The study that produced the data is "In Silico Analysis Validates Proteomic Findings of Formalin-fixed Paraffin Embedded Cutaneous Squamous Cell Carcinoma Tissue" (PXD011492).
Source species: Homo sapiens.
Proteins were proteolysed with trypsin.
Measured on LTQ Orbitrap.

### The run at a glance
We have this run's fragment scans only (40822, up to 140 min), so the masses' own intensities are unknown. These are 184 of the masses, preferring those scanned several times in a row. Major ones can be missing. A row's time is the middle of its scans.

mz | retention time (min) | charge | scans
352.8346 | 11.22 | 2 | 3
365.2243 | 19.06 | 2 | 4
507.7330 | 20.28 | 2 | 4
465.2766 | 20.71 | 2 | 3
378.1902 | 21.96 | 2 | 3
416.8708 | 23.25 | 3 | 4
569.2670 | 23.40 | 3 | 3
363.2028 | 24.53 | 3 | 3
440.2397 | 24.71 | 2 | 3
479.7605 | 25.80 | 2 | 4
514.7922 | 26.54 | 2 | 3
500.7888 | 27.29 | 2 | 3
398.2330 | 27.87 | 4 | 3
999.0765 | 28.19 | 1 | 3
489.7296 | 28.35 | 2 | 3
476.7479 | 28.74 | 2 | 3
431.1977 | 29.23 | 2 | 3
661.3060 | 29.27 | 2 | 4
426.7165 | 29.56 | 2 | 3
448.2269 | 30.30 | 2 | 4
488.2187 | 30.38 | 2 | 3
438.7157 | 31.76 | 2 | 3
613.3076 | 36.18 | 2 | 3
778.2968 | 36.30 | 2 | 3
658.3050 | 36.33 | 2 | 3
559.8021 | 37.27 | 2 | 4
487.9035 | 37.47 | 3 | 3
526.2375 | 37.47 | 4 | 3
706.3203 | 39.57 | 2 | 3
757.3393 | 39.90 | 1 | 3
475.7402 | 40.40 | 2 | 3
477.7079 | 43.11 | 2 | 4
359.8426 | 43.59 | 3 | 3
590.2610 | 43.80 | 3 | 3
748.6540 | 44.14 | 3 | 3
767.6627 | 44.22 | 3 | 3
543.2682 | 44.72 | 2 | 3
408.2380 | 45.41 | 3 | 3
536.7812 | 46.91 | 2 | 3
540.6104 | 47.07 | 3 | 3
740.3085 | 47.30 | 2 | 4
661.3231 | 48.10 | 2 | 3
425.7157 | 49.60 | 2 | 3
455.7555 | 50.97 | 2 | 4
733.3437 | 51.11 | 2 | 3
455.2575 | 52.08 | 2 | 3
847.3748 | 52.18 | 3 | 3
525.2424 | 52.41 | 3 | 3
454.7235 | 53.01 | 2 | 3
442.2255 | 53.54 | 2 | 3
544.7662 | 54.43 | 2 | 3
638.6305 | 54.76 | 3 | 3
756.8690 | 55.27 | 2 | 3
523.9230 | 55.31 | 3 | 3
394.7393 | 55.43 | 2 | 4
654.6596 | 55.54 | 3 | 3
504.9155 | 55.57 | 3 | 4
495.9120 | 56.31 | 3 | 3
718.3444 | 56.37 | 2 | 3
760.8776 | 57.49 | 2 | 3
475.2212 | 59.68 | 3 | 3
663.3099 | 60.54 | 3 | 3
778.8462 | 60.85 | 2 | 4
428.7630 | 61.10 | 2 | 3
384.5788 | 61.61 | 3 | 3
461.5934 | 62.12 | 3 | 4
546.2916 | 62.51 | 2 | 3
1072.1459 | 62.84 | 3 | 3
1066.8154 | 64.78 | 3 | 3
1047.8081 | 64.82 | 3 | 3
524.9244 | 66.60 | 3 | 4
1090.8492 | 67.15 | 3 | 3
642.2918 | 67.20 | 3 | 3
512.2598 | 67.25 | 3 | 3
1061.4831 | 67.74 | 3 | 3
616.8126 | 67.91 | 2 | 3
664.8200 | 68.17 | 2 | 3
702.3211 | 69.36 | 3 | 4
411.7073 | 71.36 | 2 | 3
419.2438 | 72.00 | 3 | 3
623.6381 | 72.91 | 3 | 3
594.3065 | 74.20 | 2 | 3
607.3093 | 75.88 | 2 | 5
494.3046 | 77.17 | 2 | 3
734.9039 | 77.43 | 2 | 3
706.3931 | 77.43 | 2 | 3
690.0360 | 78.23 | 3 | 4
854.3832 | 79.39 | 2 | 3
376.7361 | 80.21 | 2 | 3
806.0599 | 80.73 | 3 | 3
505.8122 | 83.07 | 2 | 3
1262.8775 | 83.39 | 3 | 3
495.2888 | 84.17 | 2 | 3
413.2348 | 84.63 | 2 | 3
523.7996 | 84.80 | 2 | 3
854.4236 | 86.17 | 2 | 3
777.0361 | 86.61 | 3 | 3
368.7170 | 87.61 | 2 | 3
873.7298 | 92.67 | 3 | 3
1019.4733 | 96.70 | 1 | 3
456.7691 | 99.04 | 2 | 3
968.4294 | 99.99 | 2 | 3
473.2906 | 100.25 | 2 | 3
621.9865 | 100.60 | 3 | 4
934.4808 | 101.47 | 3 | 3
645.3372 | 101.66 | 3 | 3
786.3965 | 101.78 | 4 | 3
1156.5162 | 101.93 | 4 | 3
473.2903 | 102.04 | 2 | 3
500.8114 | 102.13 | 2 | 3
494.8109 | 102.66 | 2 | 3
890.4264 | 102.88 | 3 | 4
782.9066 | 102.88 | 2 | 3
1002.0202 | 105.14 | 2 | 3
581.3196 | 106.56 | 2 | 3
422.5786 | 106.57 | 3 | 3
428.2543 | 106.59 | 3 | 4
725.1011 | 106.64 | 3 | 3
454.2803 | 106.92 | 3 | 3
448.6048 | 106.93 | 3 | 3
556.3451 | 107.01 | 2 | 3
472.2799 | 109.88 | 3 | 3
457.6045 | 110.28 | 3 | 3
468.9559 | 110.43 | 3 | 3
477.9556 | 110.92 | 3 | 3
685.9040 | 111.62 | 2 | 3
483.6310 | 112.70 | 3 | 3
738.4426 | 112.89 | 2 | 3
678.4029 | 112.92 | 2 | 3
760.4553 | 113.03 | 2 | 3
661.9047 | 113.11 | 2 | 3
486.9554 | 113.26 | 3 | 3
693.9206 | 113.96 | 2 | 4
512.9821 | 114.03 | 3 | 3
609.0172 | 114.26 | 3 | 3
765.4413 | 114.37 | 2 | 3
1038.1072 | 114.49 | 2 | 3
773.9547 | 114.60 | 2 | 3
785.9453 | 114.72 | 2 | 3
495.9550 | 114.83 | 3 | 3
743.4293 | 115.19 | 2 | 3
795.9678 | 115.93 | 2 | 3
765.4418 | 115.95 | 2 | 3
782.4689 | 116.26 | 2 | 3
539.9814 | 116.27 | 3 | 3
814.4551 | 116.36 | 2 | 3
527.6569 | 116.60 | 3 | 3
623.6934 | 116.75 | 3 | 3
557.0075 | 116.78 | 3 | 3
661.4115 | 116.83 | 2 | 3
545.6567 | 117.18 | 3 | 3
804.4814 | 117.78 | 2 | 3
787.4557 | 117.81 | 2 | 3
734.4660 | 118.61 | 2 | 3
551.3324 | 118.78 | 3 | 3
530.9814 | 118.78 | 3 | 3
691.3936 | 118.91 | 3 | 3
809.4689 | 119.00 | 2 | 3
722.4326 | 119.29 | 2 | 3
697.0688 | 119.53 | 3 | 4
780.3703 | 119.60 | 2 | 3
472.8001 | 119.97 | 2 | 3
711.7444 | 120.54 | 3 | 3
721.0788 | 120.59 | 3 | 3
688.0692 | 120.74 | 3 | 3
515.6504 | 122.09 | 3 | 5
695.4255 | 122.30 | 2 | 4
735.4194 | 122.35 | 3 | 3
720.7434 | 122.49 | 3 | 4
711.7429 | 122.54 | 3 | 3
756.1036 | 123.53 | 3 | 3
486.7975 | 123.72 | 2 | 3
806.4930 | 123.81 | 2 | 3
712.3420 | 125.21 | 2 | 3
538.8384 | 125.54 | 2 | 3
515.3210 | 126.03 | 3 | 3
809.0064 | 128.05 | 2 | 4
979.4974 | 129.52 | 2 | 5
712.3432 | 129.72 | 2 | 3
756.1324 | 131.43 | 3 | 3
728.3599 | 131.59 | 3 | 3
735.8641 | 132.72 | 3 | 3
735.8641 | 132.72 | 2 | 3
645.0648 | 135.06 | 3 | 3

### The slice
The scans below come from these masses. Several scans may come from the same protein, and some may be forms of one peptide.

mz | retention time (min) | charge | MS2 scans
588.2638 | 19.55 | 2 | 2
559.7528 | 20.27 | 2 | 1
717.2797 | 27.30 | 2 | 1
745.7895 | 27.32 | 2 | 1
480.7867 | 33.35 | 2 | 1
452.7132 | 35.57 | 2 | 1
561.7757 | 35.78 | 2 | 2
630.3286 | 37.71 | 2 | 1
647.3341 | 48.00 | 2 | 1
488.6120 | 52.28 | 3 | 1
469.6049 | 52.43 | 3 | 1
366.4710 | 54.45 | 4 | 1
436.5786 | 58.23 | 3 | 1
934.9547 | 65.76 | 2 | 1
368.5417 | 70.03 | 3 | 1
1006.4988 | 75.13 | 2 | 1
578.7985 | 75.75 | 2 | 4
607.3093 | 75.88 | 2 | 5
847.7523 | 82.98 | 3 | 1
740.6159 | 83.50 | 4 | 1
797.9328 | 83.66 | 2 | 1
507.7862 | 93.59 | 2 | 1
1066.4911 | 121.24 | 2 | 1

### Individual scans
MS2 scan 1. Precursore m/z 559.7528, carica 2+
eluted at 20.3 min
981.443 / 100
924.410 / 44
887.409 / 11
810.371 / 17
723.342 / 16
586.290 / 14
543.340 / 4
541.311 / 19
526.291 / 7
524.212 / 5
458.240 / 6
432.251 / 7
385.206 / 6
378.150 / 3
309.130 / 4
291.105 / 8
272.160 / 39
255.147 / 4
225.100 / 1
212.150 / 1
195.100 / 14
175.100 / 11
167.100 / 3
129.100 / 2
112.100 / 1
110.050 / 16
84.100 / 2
Peak labels: y4 458.240; y5 +Q 586.290; y6 +H 723.342; y7 +S 810.371; y8 +N 924.410; y9 +G 981.443; b3 +HGN 309.130; y2-NH3 255.147; b4-H2O 378.150
Rank 1: HGNSHQGEPR, probability 99%

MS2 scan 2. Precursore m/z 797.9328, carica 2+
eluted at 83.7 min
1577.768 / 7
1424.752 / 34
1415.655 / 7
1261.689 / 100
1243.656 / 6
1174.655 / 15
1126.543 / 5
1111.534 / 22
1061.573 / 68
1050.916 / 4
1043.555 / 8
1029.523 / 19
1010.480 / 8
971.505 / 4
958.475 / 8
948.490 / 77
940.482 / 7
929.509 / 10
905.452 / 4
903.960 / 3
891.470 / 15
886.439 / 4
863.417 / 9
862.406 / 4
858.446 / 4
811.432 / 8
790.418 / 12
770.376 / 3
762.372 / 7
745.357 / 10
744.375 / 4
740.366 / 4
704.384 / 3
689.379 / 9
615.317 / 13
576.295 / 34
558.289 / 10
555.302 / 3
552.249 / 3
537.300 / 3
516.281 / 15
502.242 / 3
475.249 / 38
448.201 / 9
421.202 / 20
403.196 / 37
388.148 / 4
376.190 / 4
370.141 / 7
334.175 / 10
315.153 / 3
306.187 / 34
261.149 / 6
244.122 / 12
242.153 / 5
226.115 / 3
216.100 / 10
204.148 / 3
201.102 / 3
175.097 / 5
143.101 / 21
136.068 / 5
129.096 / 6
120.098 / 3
Peak labels: y4 448.201; y5 +K 576.295; y6 +L 689.379; y7 +T 790.418; y8 +T 891.470; y9 +G 948.490; y10 +L 1061.573; y11 +I 1174.655; y12 +S 1261.689; y13 +Y 1424.752; b2 +[Carbamidomethyl]-LY 334.175; b3 +S 421.202; b6 +ILG 704.384; y5-H2O 558.289; y10-H2O 1043.555; b3-H2O 403.196; b4-H2O 516.281
Rank 1: [Carbamidomethyl]-LYSILGTTLKDEGK, probability 85% or something else, probability 15%

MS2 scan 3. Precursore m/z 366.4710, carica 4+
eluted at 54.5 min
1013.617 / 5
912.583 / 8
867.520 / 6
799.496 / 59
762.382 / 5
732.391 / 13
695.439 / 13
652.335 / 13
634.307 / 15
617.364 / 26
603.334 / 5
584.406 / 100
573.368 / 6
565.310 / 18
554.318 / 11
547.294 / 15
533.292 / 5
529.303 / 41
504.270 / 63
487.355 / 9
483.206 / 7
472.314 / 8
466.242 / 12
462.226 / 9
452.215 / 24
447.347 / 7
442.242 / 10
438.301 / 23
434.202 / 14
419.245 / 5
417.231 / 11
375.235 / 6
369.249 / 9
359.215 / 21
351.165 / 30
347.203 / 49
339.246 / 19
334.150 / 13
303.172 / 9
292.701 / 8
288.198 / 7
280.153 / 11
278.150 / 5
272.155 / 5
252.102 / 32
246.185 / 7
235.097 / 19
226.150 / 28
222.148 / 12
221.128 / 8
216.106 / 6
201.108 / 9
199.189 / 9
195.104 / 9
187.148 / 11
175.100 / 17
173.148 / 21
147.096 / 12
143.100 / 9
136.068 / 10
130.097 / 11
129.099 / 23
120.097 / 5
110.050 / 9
Peak labels: y2 +VK 246.185; y4 +KI 487.355; y5 +P 584.406; y7 +SQ 799.496; y8 +L 912.583; y9 +T 1013.617; y6-NH3 695.439; b3-NH3 334.150; int. PKIV 438.301
Rank 1: VNHVTLSQPKIVK, probability 99%

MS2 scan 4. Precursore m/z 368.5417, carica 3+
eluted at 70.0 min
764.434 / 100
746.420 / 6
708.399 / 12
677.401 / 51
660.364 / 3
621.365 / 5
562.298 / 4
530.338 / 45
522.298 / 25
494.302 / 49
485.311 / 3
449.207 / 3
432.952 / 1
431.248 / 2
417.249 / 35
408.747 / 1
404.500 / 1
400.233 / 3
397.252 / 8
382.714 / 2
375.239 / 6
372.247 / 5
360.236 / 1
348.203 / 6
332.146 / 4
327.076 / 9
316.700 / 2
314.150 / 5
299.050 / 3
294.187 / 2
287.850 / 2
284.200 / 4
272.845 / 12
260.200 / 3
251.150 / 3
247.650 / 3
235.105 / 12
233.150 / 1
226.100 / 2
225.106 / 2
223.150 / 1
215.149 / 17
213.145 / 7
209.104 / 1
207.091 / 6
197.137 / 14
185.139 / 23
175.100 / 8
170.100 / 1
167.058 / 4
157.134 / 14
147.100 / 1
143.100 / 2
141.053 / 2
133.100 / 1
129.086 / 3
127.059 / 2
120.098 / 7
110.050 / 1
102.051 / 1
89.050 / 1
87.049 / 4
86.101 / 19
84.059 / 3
Peak labels: y2 +K[Carbamidomethyl]R 360.236; y3 +G 417.249; y4 +L 530.338; y5 +F 677.401; y6 +S 764.434; y6 2+ 382.714; y7 2+ +P 431.248; y3-NH3 400.233; y6-H2O 746.420; int. SF 235.105
Rank 1: ELPSFLGK[Carbamidomethyl]R, probability 75% or something else, probability 25%

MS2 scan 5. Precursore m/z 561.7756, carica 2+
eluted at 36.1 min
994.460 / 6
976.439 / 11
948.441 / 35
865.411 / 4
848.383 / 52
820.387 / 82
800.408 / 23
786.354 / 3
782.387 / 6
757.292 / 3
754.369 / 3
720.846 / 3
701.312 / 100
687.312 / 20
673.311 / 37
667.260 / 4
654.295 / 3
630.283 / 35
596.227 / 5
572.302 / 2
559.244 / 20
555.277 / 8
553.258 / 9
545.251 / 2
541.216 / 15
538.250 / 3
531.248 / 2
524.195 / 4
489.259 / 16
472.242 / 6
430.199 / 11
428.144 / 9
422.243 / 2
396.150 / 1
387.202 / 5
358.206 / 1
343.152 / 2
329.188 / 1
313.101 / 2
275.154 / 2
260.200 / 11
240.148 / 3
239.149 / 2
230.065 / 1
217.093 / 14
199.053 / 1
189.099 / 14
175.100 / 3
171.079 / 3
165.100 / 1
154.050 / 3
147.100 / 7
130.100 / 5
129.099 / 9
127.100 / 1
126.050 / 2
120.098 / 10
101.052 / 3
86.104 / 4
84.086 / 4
Peak labels: y3 +FQK 422.243; y7 865.411; b3 +RTD[Carbamidomethyl] 430.199; b4 +E 559.244; b5 +A 630.283; b6 +A 701.312; b7 +F 848.383; b8 +Q 976.439; y8-H2O 948.441; b2-H2O 240.148; a4 531.248; a7 820.387; prec-NH3 2+ 553.258
Rank 1: RTD[Carbamidomethyl]EAAFQK, probability 55% or [Carbamidomethyl]-RTDEAAFQK, probability 15% or RTDE[Carbamidomethyl]AAFQK, probability 5% or something else, probability 25%

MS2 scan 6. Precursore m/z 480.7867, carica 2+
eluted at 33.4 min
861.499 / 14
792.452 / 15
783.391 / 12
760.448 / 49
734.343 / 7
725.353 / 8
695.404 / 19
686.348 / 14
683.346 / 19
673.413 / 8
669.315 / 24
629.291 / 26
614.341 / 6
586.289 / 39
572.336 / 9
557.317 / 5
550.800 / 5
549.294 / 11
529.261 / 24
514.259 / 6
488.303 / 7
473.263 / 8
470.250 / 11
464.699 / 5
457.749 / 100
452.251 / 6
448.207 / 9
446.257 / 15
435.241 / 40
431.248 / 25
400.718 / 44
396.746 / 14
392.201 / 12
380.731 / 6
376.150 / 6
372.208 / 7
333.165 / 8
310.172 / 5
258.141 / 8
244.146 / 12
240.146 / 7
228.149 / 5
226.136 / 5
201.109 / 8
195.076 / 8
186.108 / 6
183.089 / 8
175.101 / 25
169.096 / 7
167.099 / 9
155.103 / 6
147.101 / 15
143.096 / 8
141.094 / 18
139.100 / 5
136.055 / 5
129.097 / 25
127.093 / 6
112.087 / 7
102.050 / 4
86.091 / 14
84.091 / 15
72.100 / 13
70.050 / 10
Peak labels: y4 488.303; y5 +K[Carbamidomethyl] 673.413; y6 +S 760.448; y6 2+ 380.731; y7 +T 861.499; y7 2+ 431.248; b4 473.263; b5 +V 572.336; y2-H2O 258.141; y3-NH3 372.208
Rank 1: VTSK[Carbamidomethyl]VIEK, probability 90%

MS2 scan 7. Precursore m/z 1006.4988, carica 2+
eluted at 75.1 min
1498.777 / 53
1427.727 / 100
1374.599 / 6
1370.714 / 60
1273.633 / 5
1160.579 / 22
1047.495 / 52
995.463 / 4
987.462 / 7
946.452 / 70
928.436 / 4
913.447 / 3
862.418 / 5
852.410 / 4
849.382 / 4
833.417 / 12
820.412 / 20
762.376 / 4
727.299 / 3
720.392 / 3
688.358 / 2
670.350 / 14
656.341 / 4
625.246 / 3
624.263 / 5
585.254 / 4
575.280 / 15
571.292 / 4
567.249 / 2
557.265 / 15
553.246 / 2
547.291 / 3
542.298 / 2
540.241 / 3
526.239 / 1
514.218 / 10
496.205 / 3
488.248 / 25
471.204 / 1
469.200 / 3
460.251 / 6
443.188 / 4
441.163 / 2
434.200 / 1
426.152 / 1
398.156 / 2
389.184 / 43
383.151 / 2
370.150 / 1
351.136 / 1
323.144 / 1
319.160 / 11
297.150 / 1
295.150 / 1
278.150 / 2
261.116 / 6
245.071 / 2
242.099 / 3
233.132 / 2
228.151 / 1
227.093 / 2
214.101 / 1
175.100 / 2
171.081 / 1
Peak labels: y4 434.200; y5 +L 547.291; y7 +QS 762.376; y8 +S 849.382; y9 +P 946.452; y10 +T 1047.495; y11 +L 1160.579; y13 +PL 1370.714; y14 +G 1427.727; y15 +A 1498.777; b5 443.188; b6 +A 514.218; b7 +A 585.254; b10 +GPL 852.410; y9-H2O 928.436; y18-H2O 2+ 833.417; b6-H2O 496.205; b7-H2O 567.249; b8-H2O 624.263; a7 557.265
Rank 1: [Carbamidomethyl]-SPSGGAAGPLLTPSQSLDGSR, probability 60% or something else, probability 40%

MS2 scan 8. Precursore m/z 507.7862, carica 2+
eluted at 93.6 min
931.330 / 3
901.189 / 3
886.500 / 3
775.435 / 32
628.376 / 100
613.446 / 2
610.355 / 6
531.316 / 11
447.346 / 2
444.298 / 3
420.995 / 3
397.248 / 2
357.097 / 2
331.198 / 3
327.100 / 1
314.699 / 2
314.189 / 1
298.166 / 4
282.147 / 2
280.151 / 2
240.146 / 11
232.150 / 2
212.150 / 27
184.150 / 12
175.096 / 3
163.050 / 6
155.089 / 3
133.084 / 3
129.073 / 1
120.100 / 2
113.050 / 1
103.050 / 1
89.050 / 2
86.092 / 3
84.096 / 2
Peak labels: y4 531.316; y5 +P 628.376; y5 2+ 314.699
Rank 1: VWTPVEKR, probability 55% or something else, probability 45%

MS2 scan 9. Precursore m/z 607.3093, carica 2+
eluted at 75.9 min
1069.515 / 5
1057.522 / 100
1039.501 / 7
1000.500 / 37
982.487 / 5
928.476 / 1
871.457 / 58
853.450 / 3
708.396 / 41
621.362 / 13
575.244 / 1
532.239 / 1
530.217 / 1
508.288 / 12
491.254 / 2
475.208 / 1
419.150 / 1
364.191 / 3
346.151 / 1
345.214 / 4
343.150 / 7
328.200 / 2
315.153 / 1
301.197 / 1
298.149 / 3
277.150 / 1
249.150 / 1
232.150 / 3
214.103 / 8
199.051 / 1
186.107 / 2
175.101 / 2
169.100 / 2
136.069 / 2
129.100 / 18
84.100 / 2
Peak labels: y4 508.288; y5 +L 621.362; y6 +S 708.396; y7 +Y 871.457; y8 +E 1000.500; y9 +G 1057.522; b8 982.487; b9 +G 1039.501; y3-NH3 328.200; y4-NH3 491.254; y7-H2O 853.450; b5-H2O 575.244; a1 129.100; int. LY 277.150
Rank 1: [Carbamidomethyl]-VGEYSLYIGR, probability 75% or something else, probability 25%

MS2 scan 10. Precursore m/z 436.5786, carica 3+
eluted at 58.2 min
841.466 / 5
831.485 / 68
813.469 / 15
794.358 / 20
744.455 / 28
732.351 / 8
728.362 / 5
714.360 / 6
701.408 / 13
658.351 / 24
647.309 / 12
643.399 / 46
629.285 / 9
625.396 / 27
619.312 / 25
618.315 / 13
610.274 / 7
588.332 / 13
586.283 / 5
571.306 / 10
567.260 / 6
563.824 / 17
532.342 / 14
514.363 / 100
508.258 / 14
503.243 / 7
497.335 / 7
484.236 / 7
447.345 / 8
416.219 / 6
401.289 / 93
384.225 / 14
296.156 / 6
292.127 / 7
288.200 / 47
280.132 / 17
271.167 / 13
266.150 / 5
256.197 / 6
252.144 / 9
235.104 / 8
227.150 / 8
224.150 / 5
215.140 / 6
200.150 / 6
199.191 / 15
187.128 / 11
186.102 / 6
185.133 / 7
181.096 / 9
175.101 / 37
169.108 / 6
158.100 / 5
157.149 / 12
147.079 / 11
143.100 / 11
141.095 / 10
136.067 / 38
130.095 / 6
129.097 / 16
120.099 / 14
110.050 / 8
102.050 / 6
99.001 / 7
Peak labels: y2 +IR 288.200; y4 +LL 514.363; y5 +E 643.399; y6 +T 744.455; y7 +S 831.485; b6 794.358; y4-NH3 497.335; y5-H2O 625.396; y7-H2O 813.469; b5-H2O 647.309
Rank 1: [Carbamidomethyl]-YQKSTELLIR, probability 65% or YQK[Carbamidomethyl]STELLIR, probability 5% or something else, probability 30%

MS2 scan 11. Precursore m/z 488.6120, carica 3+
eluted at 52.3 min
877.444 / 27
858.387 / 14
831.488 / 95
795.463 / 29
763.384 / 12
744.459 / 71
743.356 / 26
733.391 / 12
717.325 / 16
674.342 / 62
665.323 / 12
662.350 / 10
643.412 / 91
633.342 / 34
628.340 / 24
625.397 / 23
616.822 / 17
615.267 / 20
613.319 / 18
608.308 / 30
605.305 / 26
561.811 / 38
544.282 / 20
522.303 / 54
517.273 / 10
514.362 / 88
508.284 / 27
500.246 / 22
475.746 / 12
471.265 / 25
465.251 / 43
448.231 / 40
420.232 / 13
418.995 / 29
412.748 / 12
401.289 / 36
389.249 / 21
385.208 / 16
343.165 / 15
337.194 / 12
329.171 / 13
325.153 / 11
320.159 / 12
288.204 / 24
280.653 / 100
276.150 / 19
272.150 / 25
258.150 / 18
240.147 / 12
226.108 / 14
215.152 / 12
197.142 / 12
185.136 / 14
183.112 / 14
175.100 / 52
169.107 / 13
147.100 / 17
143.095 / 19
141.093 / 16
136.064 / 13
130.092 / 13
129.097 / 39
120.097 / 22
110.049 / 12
Peak labels: y2 +IR 288.204; y3 +L 401.289; y4 +L 514.362; y5 +E 643.412; y6 +T 744.459; y7 +S 831.488; b3 +RYQ 448.231; b4 +K[Carbamidomethyl] 633.342; b7 2+ +STE 475.746; y5-H2O 625.397; a3 420.232
Rank 1: RYQK[Carbamidomethyl]STELLIR, probability 70% or something else, probability 30%

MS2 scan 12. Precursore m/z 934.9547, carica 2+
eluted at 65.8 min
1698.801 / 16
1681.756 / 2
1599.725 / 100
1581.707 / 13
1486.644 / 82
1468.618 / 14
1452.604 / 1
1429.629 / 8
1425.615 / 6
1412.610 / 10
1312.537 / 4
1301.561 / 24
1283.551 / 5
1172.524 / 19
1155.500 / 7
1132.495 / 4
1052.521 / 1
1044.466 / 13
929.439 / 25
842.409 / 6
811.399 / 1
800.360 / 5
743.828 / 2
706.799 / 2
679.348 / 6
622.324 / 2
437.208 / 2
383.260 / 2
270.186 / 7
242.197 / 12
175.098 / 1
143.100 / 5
Peak labels: y3 +FDR 437.208; y5 +GK 622.324; y6 +G 679.348; y7 +Y 842.409; y8 +S 929.439; y9 +D 1044.466; y10 +Q 1172.524; y11 +E 1301.561; y12 +Q 1429.629; y13 +G 1486.644; y13 2+ 743.828; y14 +L 1599.725; y14 2+ 800.360; y15 +V 1698.801; b3 +[Carbamidomethyl]-IVL 383.260; y10-NH3 1155.500; y11-H2O 1283.551; y12-NH3 1412.610; y12-NH3 2+ 706.799; y13-H2O 1468.618; y14-H2O 1581.707; y15-NH3 1681.756
Rank 1: [Carbamidomethyl]-IVLGQEQDSYGGKFDR, probability 85% or something else, probability 15%

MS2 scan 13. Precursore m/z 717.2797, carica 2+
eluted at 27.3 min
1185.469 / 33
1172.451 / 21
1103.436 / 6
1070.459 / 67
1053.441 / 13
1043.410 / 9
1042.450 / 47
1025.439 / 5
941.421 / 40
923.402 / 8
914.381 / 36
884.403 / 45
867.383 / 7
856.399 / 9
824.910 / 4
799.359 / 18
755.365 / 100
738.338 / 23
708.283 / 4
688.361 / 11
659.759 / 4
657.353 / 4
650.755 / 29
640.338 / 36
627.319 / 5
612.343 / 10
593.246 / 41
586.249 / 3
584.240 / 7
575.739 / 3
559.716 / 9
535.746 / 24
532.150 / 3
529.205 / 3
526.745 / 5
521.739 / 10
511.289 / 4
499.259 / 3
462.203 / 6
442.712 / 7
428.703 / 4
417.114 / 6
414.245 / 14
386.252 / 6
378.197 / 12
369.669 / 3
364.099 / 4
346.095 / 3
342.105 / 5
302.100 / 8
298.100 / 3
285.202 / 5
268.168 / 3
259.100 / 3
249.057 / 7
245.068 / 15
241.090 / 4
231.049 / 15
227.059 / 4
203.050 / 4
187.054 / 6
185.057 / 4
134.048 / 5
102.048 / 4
Peak labels: y3 +DDD 364.099; b2 +KR 285.202; b3 +E 414.245; b4 +P 511.289; b5 +E 640.338; b6 +D 755.365; b7 +E 884.403; b7 2+ 442.712; b8 +G 941.421; b9 +E 1070.459; b9 2+ 535.746; b10 2+ +D 593.246; b11 2+ +D 650.755; y3-H2O 346.095; y5-H2O 532.150; b6-NH3 738.338; b6-NH3 2+ 369.669; b7-NH3 867.383; b8-H2O 923.402; b8-H2O 2+ 462.203; b9-NH3 1053.441; b9-H2O 2+ 526.745; b10-H2O 2+ 584.240; a3 386.252; a5 612.343; prec-H2O 2+ 708.283
Rank 1: KREPEDEGEDDD, probability 99%

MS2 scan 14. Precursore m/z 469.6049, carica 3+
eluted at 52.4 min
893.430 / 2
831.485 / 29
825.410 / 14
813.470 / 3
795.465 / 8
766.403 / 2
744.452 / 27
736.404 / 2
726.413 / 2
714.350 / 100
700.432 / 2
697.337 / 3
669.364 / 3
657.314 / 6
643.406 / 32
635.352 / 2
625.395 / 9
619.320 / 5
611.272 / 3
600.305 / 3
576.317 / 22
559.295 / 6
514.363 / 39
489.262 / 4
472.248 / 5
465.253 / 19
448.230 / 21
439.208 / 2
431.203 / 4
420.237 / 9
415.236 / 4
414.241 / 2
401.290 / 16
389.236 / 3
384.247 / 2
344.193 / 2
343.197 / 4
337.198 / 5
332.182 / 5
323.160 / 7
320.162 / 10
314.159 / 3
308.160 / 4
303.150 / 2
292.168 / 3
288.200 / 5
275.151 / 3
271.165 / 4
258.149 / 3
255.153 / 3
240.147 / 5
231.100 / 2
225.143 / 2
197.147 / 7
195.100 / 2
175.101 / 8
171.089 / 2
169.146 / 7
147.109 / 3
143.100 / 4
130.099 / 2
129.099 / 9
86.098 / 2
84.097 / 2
Peak labels: y2 +IR 288.200; y3 +L 401.290; y4 +L 514.363; y5 +E 643.406; y6 +T 744.452; y7 +S 831.485; b2 +RY 320.162; b3 +Q 448.230; b4 +K 576.317; b5 2+ +S 332.182; b7 +TE 893.430; y5-H2O 625.395; y7-H2O 813.470; b3-NH3 431.203; b4-NH3 559.295; a2 292.168; a3 420.237; immonium L/I 86.098
Rank 1: RYQKSTELLIR, probability 99%

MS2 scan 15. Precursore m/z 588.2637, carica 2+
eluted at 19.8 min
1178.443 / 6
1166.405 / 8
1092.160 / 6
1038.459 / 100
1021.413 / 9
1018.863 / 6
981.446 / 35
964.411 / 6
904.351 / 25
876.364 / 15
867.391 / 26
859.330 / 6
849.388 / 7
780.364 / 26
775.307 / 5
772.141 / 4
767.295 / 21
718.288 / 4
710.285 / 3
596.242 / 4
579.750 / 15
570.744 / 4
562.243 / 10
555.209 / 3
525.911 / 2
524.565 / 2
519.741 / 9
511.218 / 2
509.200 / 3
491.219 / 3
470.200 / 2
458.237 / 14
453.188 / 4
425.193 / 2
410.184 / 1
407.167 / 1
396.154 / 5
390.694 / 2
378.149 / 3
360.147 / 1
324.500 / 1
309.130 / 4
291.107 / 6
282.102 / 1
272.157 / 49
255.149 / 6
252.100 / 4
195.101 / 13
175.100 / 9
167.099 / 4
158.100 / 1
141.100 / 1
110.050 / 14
Against scan 1, the neutral mass is about 57.02 Da heavier. Recurring here: scan 1's b3 and y4. Moved by the same mass: scan 1's y6 to 780.364, y7 to 867.391, y8 to 981.446, y9 to 1038.459.
Peak labels: y4 458.237; y6 +H[Carbamidomethyl]Q 780.364; y6 2+ 390.694; y7 +S 867.391; y8 +N 981.446; y8 2+ 491.219; y9 +G 1038.459; y9 2+ 519.741; b3 +HGN 309.130; b4 +S 396.154; b6 +H[Carbamidomethyl]Q 718.288; b7 +G 775.307; b8 +E 904.351; y2-NH3 255.149; y7-H2O 849.388; y7-H2O 2+ 425.193; y8-NH3 964.411; y9-NH3 1021.413; y9-NH3 2+ 511.218; b4-H2O 378.149; a8 876.364; prec-NH3 2+ 579.750; int. H[Carbamidomethyl]QGE 509.200
Rank 1: HGNSH[Carbamidomethyl]QGEPR, probability 75% or something else, probability 25%

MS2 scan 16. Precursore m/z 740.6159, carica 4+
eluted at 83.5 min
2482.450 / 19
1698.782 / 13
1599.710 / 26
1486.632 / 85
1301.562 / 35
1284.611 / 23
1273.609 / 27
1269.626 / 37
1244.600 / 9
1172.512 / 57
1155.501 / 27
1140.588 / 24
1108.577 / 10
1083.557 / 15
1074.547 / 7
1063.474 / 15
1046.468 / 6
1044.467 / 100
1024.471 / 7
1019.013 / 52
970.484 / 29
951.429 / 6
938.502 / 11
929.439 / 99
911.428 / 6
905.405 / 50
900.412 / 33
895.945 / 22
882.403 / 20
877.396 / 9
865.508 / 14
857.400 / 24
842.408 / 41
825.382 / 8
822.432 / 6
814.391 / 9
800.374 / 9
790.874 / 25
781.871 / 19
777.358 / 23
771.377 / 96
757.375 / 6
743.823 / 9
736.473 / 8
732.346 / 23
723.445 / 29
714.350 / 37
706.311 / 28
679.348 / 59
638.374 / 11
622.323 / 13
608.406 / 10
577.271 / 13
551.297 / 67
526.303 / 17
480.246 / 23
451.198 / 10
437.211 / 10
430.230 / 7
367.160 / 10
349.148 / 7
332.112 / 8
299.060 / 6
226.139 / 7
Compared with scan 12, this peptide measures about 1090.54 Da heavier. Shared peaks include that scan's y9, y10, y11, y13, y13 2+, y14, y14 2+ and y15.
Peak labels: y3 +FDR 437.211; y5 +GK 622.323; y6 +G 679.348; y7 +Y 842.408; y8 +S 929.439; y9 +D 1044.467; y10 +Q 1172.512; y11 +E 1301.562; y13 +GQ 1486.632; y13 2+ 743.823; y14 +L 1599.710; y14 2+ 800.374; y15 +V 1698.782; y17 2+ +KI 970.484; y18 2+ +P 1019.013; b3 +QGY 349.148; y7-NH3 825.382; y8-H2O 911.428; y10-NH3 1155.501; y19-NH3 2+ 1074.547; b5-H2O 577.271; b6-H2O 706.311; b7-H2O 777.358; b8-H2O 905.405; b11-NH3 1244.600; int. PKIVLG 608.406
Rank 1: QGYFVEAQPKIVLGQEQDSYGGKFDR, probability 99%

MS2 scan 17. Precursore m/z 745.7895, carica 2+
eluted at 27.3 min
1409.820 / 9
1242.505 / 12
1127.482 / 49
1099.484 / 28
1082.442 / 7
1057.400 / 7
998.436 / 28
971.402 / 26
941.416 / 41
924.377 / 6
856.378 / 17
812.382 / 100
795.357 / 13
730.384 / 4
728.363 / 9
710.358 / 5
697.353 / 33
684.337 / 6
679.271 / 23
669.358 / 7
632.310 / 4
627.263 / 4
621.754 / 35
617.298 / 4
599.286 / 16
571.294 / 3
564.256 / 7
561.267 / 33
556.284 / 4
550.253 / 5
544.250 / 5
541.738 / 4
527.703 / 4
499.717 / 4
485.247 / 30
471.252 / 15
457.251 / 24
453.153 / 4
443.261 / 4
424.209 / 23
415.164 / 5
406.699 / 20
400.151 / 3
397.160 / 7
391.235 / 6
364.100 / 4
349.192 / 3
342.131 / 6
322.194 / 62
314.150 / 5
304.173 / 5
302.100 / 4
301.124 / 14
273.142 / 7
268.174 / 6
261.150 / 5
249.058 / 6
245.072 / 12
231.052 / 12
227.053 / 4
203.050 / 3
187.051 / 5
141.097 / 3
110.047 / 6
Peak labels: y3 +DDD 364.100; b3 +[Carbamidomethyl]-KRE 471.252; b5 +PE 697.353; b6 +D 812.382; b6 2+ 406.699; b7 +E 941.416; b8 +G 998.436; b8 2+ 499.717; b9 +E 1127.482; b9 2+ 564.256; b10 +D 1242.505; b10 2+ 621.754; b11 2+ +D 679.271; b6-NH3 795.357; b7-NH3 924.377; a3 443.261; a5 669.358; a9 1099.484; int. ED 245.072
Rank 1: [Carbamidomethyl]-KREPEDEGEDDD, probability 30% or KRE[Carbamidomethyl]PEDEGEDDD, probability 30% or KREPE[Carbamidomethyl]DEGEDDD, probability 5% or something else, probability 35%

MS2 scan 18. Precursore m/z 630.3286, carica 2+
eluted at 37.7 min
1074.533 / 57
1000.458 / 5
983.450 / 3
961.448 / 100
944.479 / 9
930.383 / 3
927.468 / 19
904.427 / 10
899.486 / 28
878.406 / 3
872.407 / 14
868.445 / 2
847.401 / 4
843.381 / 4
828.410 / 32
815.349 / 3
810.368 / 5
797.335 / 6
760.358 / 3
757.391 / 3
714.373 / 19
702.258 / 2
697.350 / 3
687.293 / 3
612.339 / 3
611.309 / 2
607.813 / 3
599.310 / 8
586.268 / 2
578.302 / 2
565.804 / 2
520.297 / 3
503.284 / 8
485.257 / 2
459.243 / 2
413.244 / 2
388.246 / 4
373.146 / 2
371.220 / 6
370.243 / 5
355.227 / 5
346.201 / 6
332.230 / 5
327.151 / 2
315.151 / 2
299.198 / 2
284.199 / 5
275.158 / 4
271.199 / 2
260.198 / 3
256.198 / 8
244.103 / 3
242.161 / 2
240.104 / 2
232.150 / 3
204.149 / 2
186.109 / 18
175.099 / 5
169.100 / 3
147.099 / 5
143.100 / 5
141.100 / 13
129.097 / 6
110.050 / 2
Peak labels: y2 +IK 260.198; y3 +Q 388.246; y4 +D 503.284; y7 +SQE 847.401; y8 +G 904.427; y9 +G 961.448; y10 +L 1074.533; b4 413.244; b7 +SQE 757.391; b8 +D 872.407; b9 +Q 1000.458; y3-H2O 370.243; y3-NH3 371.220; b6-NH3 611.309; b9-NH3 983.450
Rank 1: [Carbamidomethyl]-KLGGSQEDQIK, probability 80% or K[Carbamidomethyl]LGGSQEDQIK, probability 10%

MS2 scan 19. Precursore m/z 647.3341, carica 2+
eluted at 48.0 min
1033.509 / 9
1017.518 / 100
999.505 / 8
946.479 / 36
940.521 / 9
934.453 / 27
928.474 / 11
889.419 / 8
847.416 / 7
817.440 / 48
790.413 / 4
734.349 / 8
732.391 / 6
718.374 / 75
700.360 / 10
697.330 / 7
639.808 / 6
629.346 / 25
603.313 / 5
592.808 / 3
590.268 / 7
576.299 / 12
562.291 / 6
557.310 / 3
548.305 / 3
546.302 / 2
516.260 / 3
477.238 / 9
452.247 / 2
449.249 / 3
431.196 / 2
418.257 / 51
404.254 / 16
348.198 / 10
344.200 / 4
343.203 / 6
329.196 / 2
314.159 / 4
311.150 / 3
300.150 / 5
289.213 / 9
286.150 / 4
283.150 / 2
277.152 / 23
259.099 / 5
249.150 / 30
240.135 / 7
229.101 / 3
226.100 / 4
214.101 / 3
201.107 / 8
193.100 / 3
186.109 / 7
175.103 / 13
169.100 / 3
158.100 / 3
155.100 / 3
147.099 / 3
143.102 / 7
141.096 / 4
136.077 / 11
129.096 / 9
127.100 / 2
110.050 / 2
Peak labels: no assignments
Rank 1: no reliable match

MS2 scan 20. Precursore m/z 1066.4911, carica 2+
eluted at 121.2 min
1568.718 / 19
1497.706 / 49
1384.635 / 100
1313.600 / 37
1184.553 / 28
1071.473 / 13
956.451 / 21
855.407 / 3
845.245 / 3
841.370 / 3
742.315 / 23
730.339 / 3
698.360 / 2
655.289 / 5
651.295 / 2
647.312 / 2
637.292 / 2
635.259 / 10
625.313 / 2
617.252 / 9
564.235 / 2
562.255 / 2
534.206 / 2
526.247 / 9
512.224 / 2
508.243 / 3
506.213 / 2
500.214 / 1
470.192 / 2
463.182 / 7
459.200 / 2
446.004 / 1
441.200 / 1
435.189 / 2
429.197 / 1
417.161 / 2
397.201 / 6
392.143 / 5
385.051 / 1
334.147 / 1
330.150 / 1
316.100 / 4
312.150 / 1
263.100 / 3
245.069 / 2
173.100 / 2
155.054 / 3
Peak labels: y3 +SYK 397.201; y4 +E 526.247; y5 +E 655.289; y6 +S 742.315; y7 +L 855.407; y8 +T 956.451; y9 +D 1071.473; y10 +L 1184.553; y11 +E 1313.600; y12 +A 1384.635; y13 +I 1497.706; b4 435.189; b5 +E 564.235; b6 +A 635.259; y4-H2O 508.243; y5-H2O 637.292; b6-H2O 617.252; b7-H2O 730.339; int. FD 263.100; int. FDE 392.143; int. DEAI 429.197; int. AFDE 463.182
Rank 1: TAFDEAIAELDTLSEESYK, probability 99%

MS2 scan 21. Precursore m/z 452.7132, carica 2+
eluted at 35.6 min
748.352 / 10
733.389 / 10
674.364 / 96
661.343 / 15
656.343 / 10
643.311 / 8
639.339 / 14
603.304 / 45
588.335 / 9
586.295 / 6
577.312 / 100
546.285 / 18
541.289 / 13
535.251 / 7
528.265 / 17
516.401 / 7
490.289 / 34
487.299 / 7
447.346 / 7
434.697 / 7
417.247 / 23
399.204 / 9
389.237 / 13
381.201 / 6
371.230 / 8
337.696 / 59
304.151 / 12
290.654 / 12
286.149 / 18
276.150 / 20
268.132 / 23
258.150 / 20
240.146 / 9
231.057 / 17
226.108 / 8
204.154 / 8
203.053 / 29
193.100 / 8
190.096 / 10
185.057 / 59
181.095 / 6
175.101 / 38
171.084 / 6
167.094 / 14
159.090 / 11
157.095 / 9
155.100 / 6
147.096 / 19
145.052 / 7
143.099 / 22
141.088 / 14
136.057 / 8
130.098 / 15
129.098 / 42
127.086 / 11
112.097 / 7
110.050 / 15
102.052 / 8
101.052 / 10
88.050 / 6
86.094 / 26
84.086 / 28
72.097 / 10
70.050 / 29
Peak labels: y2 +EK 276.150; y3 +I 389.237; y4 +T 490.289; y5 +S 577.312; y6 +P 674.364; y6 2+ 337.696; b2 +DD 231.057; y2-H2O 258.150; y3-H2O 371.230; y6-H2O 656.343; immonium L/I 86.094
Rank 1: DDPSTIEK, probability 98%

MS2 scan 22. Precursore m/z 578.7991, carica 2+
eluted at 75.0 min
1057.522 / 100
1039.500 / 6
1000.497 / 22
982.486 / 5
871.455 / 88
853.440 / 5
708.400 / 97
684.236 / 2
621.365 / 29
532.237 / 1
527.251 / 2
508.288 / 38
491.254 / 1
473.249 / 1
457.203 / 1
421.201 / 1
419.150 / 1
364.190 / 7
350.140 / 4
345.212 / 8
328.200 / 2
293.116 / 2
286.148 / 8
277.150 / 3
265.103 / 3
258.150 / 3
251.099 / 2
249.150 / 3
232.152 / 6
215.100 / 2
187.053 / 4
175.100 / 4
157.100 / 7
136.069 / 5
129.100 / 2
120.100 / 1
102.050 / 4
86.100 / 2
Peak labels: y4 508.288; y5 +L 621.365; y6 +S 708.400; y7 +Y 871.455; y8 +E 1000.497; y9 +G 1057.522; b2 +VG 157.100; b9 982.486; y3-NH3 328.200; y4-NH3 491.254; y7-H2O 853.440; y9-H2O 1039.500; a2 129.100; a3 258.150; int. YS 251.099
Rank 1: VGEYSLYIGR, probability 99%

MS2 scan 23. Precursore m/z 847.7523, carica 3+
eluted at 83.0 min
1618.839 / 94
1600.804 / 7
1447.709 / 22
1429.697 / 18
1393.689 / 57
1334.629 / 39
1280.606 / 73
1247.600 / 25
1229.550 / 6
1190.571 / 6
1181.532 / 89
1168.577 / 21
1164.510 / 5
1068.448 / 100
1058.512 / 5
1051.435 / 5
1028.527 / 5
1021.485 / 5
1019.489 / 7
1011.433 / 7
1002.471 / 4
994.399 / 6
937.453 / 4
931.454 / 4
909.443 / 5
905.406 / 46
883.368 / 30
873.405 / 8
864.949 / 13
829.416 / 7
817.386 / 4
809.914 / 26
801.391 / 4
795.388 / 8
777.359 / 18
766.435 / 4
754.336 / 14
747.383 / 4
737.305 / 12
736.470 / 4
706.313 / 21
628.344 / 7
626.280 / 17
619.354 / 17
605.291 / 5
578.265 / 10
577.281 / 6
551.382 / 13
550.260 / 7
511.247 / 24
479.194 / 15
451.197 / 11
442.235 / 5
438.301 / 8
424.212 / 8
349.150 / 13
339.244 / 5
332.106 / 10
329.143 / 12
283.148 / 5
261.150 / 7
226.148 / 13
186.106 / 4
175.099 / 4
Relative to scan 16, this peptide measures about 418.20 Da lighter. The peaks in common include that scan's b3. Shifted by that mass: scan 16's y7 to 424.212 (y4 here), y8 to 511.247 (y5 here), y9 to 626.280 (y6 here), y11 to 883.368 (y8 here), y13 to 1068.448 (y10 here).
Peak labels: y4 424.212; y5 +S 511.247; y6 +D 626.280; y7 +Q 754.336; y8 +E 883.368; y9 +Q 1011.433; y10 +G 1068.448; y11 +L 1181.532; y12 +V 1280.606; y13 +I 1393.689; y15 +PK 1618.839; y15 2+ 809.914; b3 +QGY 349.150; y7-NH3 737.305; y9-NH3 994.399; y10-NH3 1051.435; y11-NH3 1164.510; y15-H2O 1600.804; y16-H2O 2+ 864.949; b4-NH3 479.194; b5-H2O 577.281; b5-NH3 578.265; b6-H2O 706.313; b7-H2O 777.359; b8-H2O 905.406; b9-H2O 1002.471; int. EAQ 329.143
Rank 1: QGYFVEAQPKIVLGQEQDSYGGK, probability 99%

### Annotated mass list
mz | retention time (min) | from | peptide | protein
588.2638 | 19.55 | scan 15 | HGNSH[Carbamidomethyl]QGEPR (uncertain) | KRT10 (or a close relative), if the peptide is right
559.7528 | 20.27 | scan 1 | HGNSHQGEPR | KRT10 (or a close relative)
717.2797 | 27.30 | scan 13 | KREPEDEGEDDD | ANP32A
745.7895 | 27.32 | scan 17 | [Carbamidomethyl]-KREPEDEGEDDD (only a guess) | ANP32A, if the peptide is right
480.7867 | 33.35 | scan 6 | VTSK[Carbamidomethyl]VIEK | APCS
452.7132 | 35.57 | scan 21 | DDPSTIEK | CDC42
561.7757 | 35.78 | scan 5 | RTD[Carbamidomethyl]EAAFQK (uncertain) | S100A4, if the peptide is right
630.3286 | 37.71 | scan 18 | [Carbamidomethyl]-KLGGSQEDQIK (site uncertain) | TALDO1
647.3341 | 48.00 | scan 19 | unassigned | -
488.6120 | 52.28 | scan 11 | RYQK[Carbamidomethyl]STELLIR (uncertain) | H3C1 (or a close relative), if the peptide is right
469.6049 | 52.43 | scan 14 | RYQKSTELLIR | H3C1 (or a close relative)
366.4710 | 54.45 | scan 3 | VNHVTLSQPKIVK | B2M
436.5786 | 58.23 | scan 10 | [Carbamidomethyl]-YQKSTELLIR (uncertain) | H3C1 (or a close relative), if the peptide is right
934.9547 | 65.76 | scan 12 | [Carbamidomethyl]-IVLGQEQDSYGGKFDR | APCS
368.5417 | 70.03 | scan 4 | ELPSFLGK[Carbamidomethyl]R (uncertain) | S100A4, if the peptide is right
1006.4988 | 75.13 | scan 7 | [Carbamidomethyl]-SPSGGAAGPLLTPSQSLDGSR (uncertain) | KCTD12, if the peptide is right
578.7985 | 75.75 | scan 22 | VGEYSLYIGR | APCS
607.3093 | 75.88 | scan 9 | [Carbamidomethyl]-VGEYSLYIGR (uncertain) | APCS, if the peptide is right
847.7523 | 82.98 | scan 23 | QGYFVEAQPKIVLGQEQDSYGGK | APCS
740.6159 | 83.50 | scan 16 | QGYFVEAQPKIVLGQEQDSYGGKFDR | APCS
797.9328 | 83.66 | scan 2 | [Carbamidomethyl]-LYSILGTTLKDEGK | WDR1
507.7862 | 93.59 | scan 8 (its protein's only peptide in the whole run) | VWTPVEKR (uncertain) | FAM53B, if the peptide is right (rests on one peptide)
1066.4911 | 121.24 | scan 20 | TAFDEAIAELDTLSEESYK | YWHAZ

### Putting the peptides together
- Scans 6, 12, 16, 22 and 23: 5 peptides of Serum amyloid P-component (APCS, P02743). These scans cover residues 87-96, 99-106 and 140-165 of its 223 residues. Scan 9 may belong here too.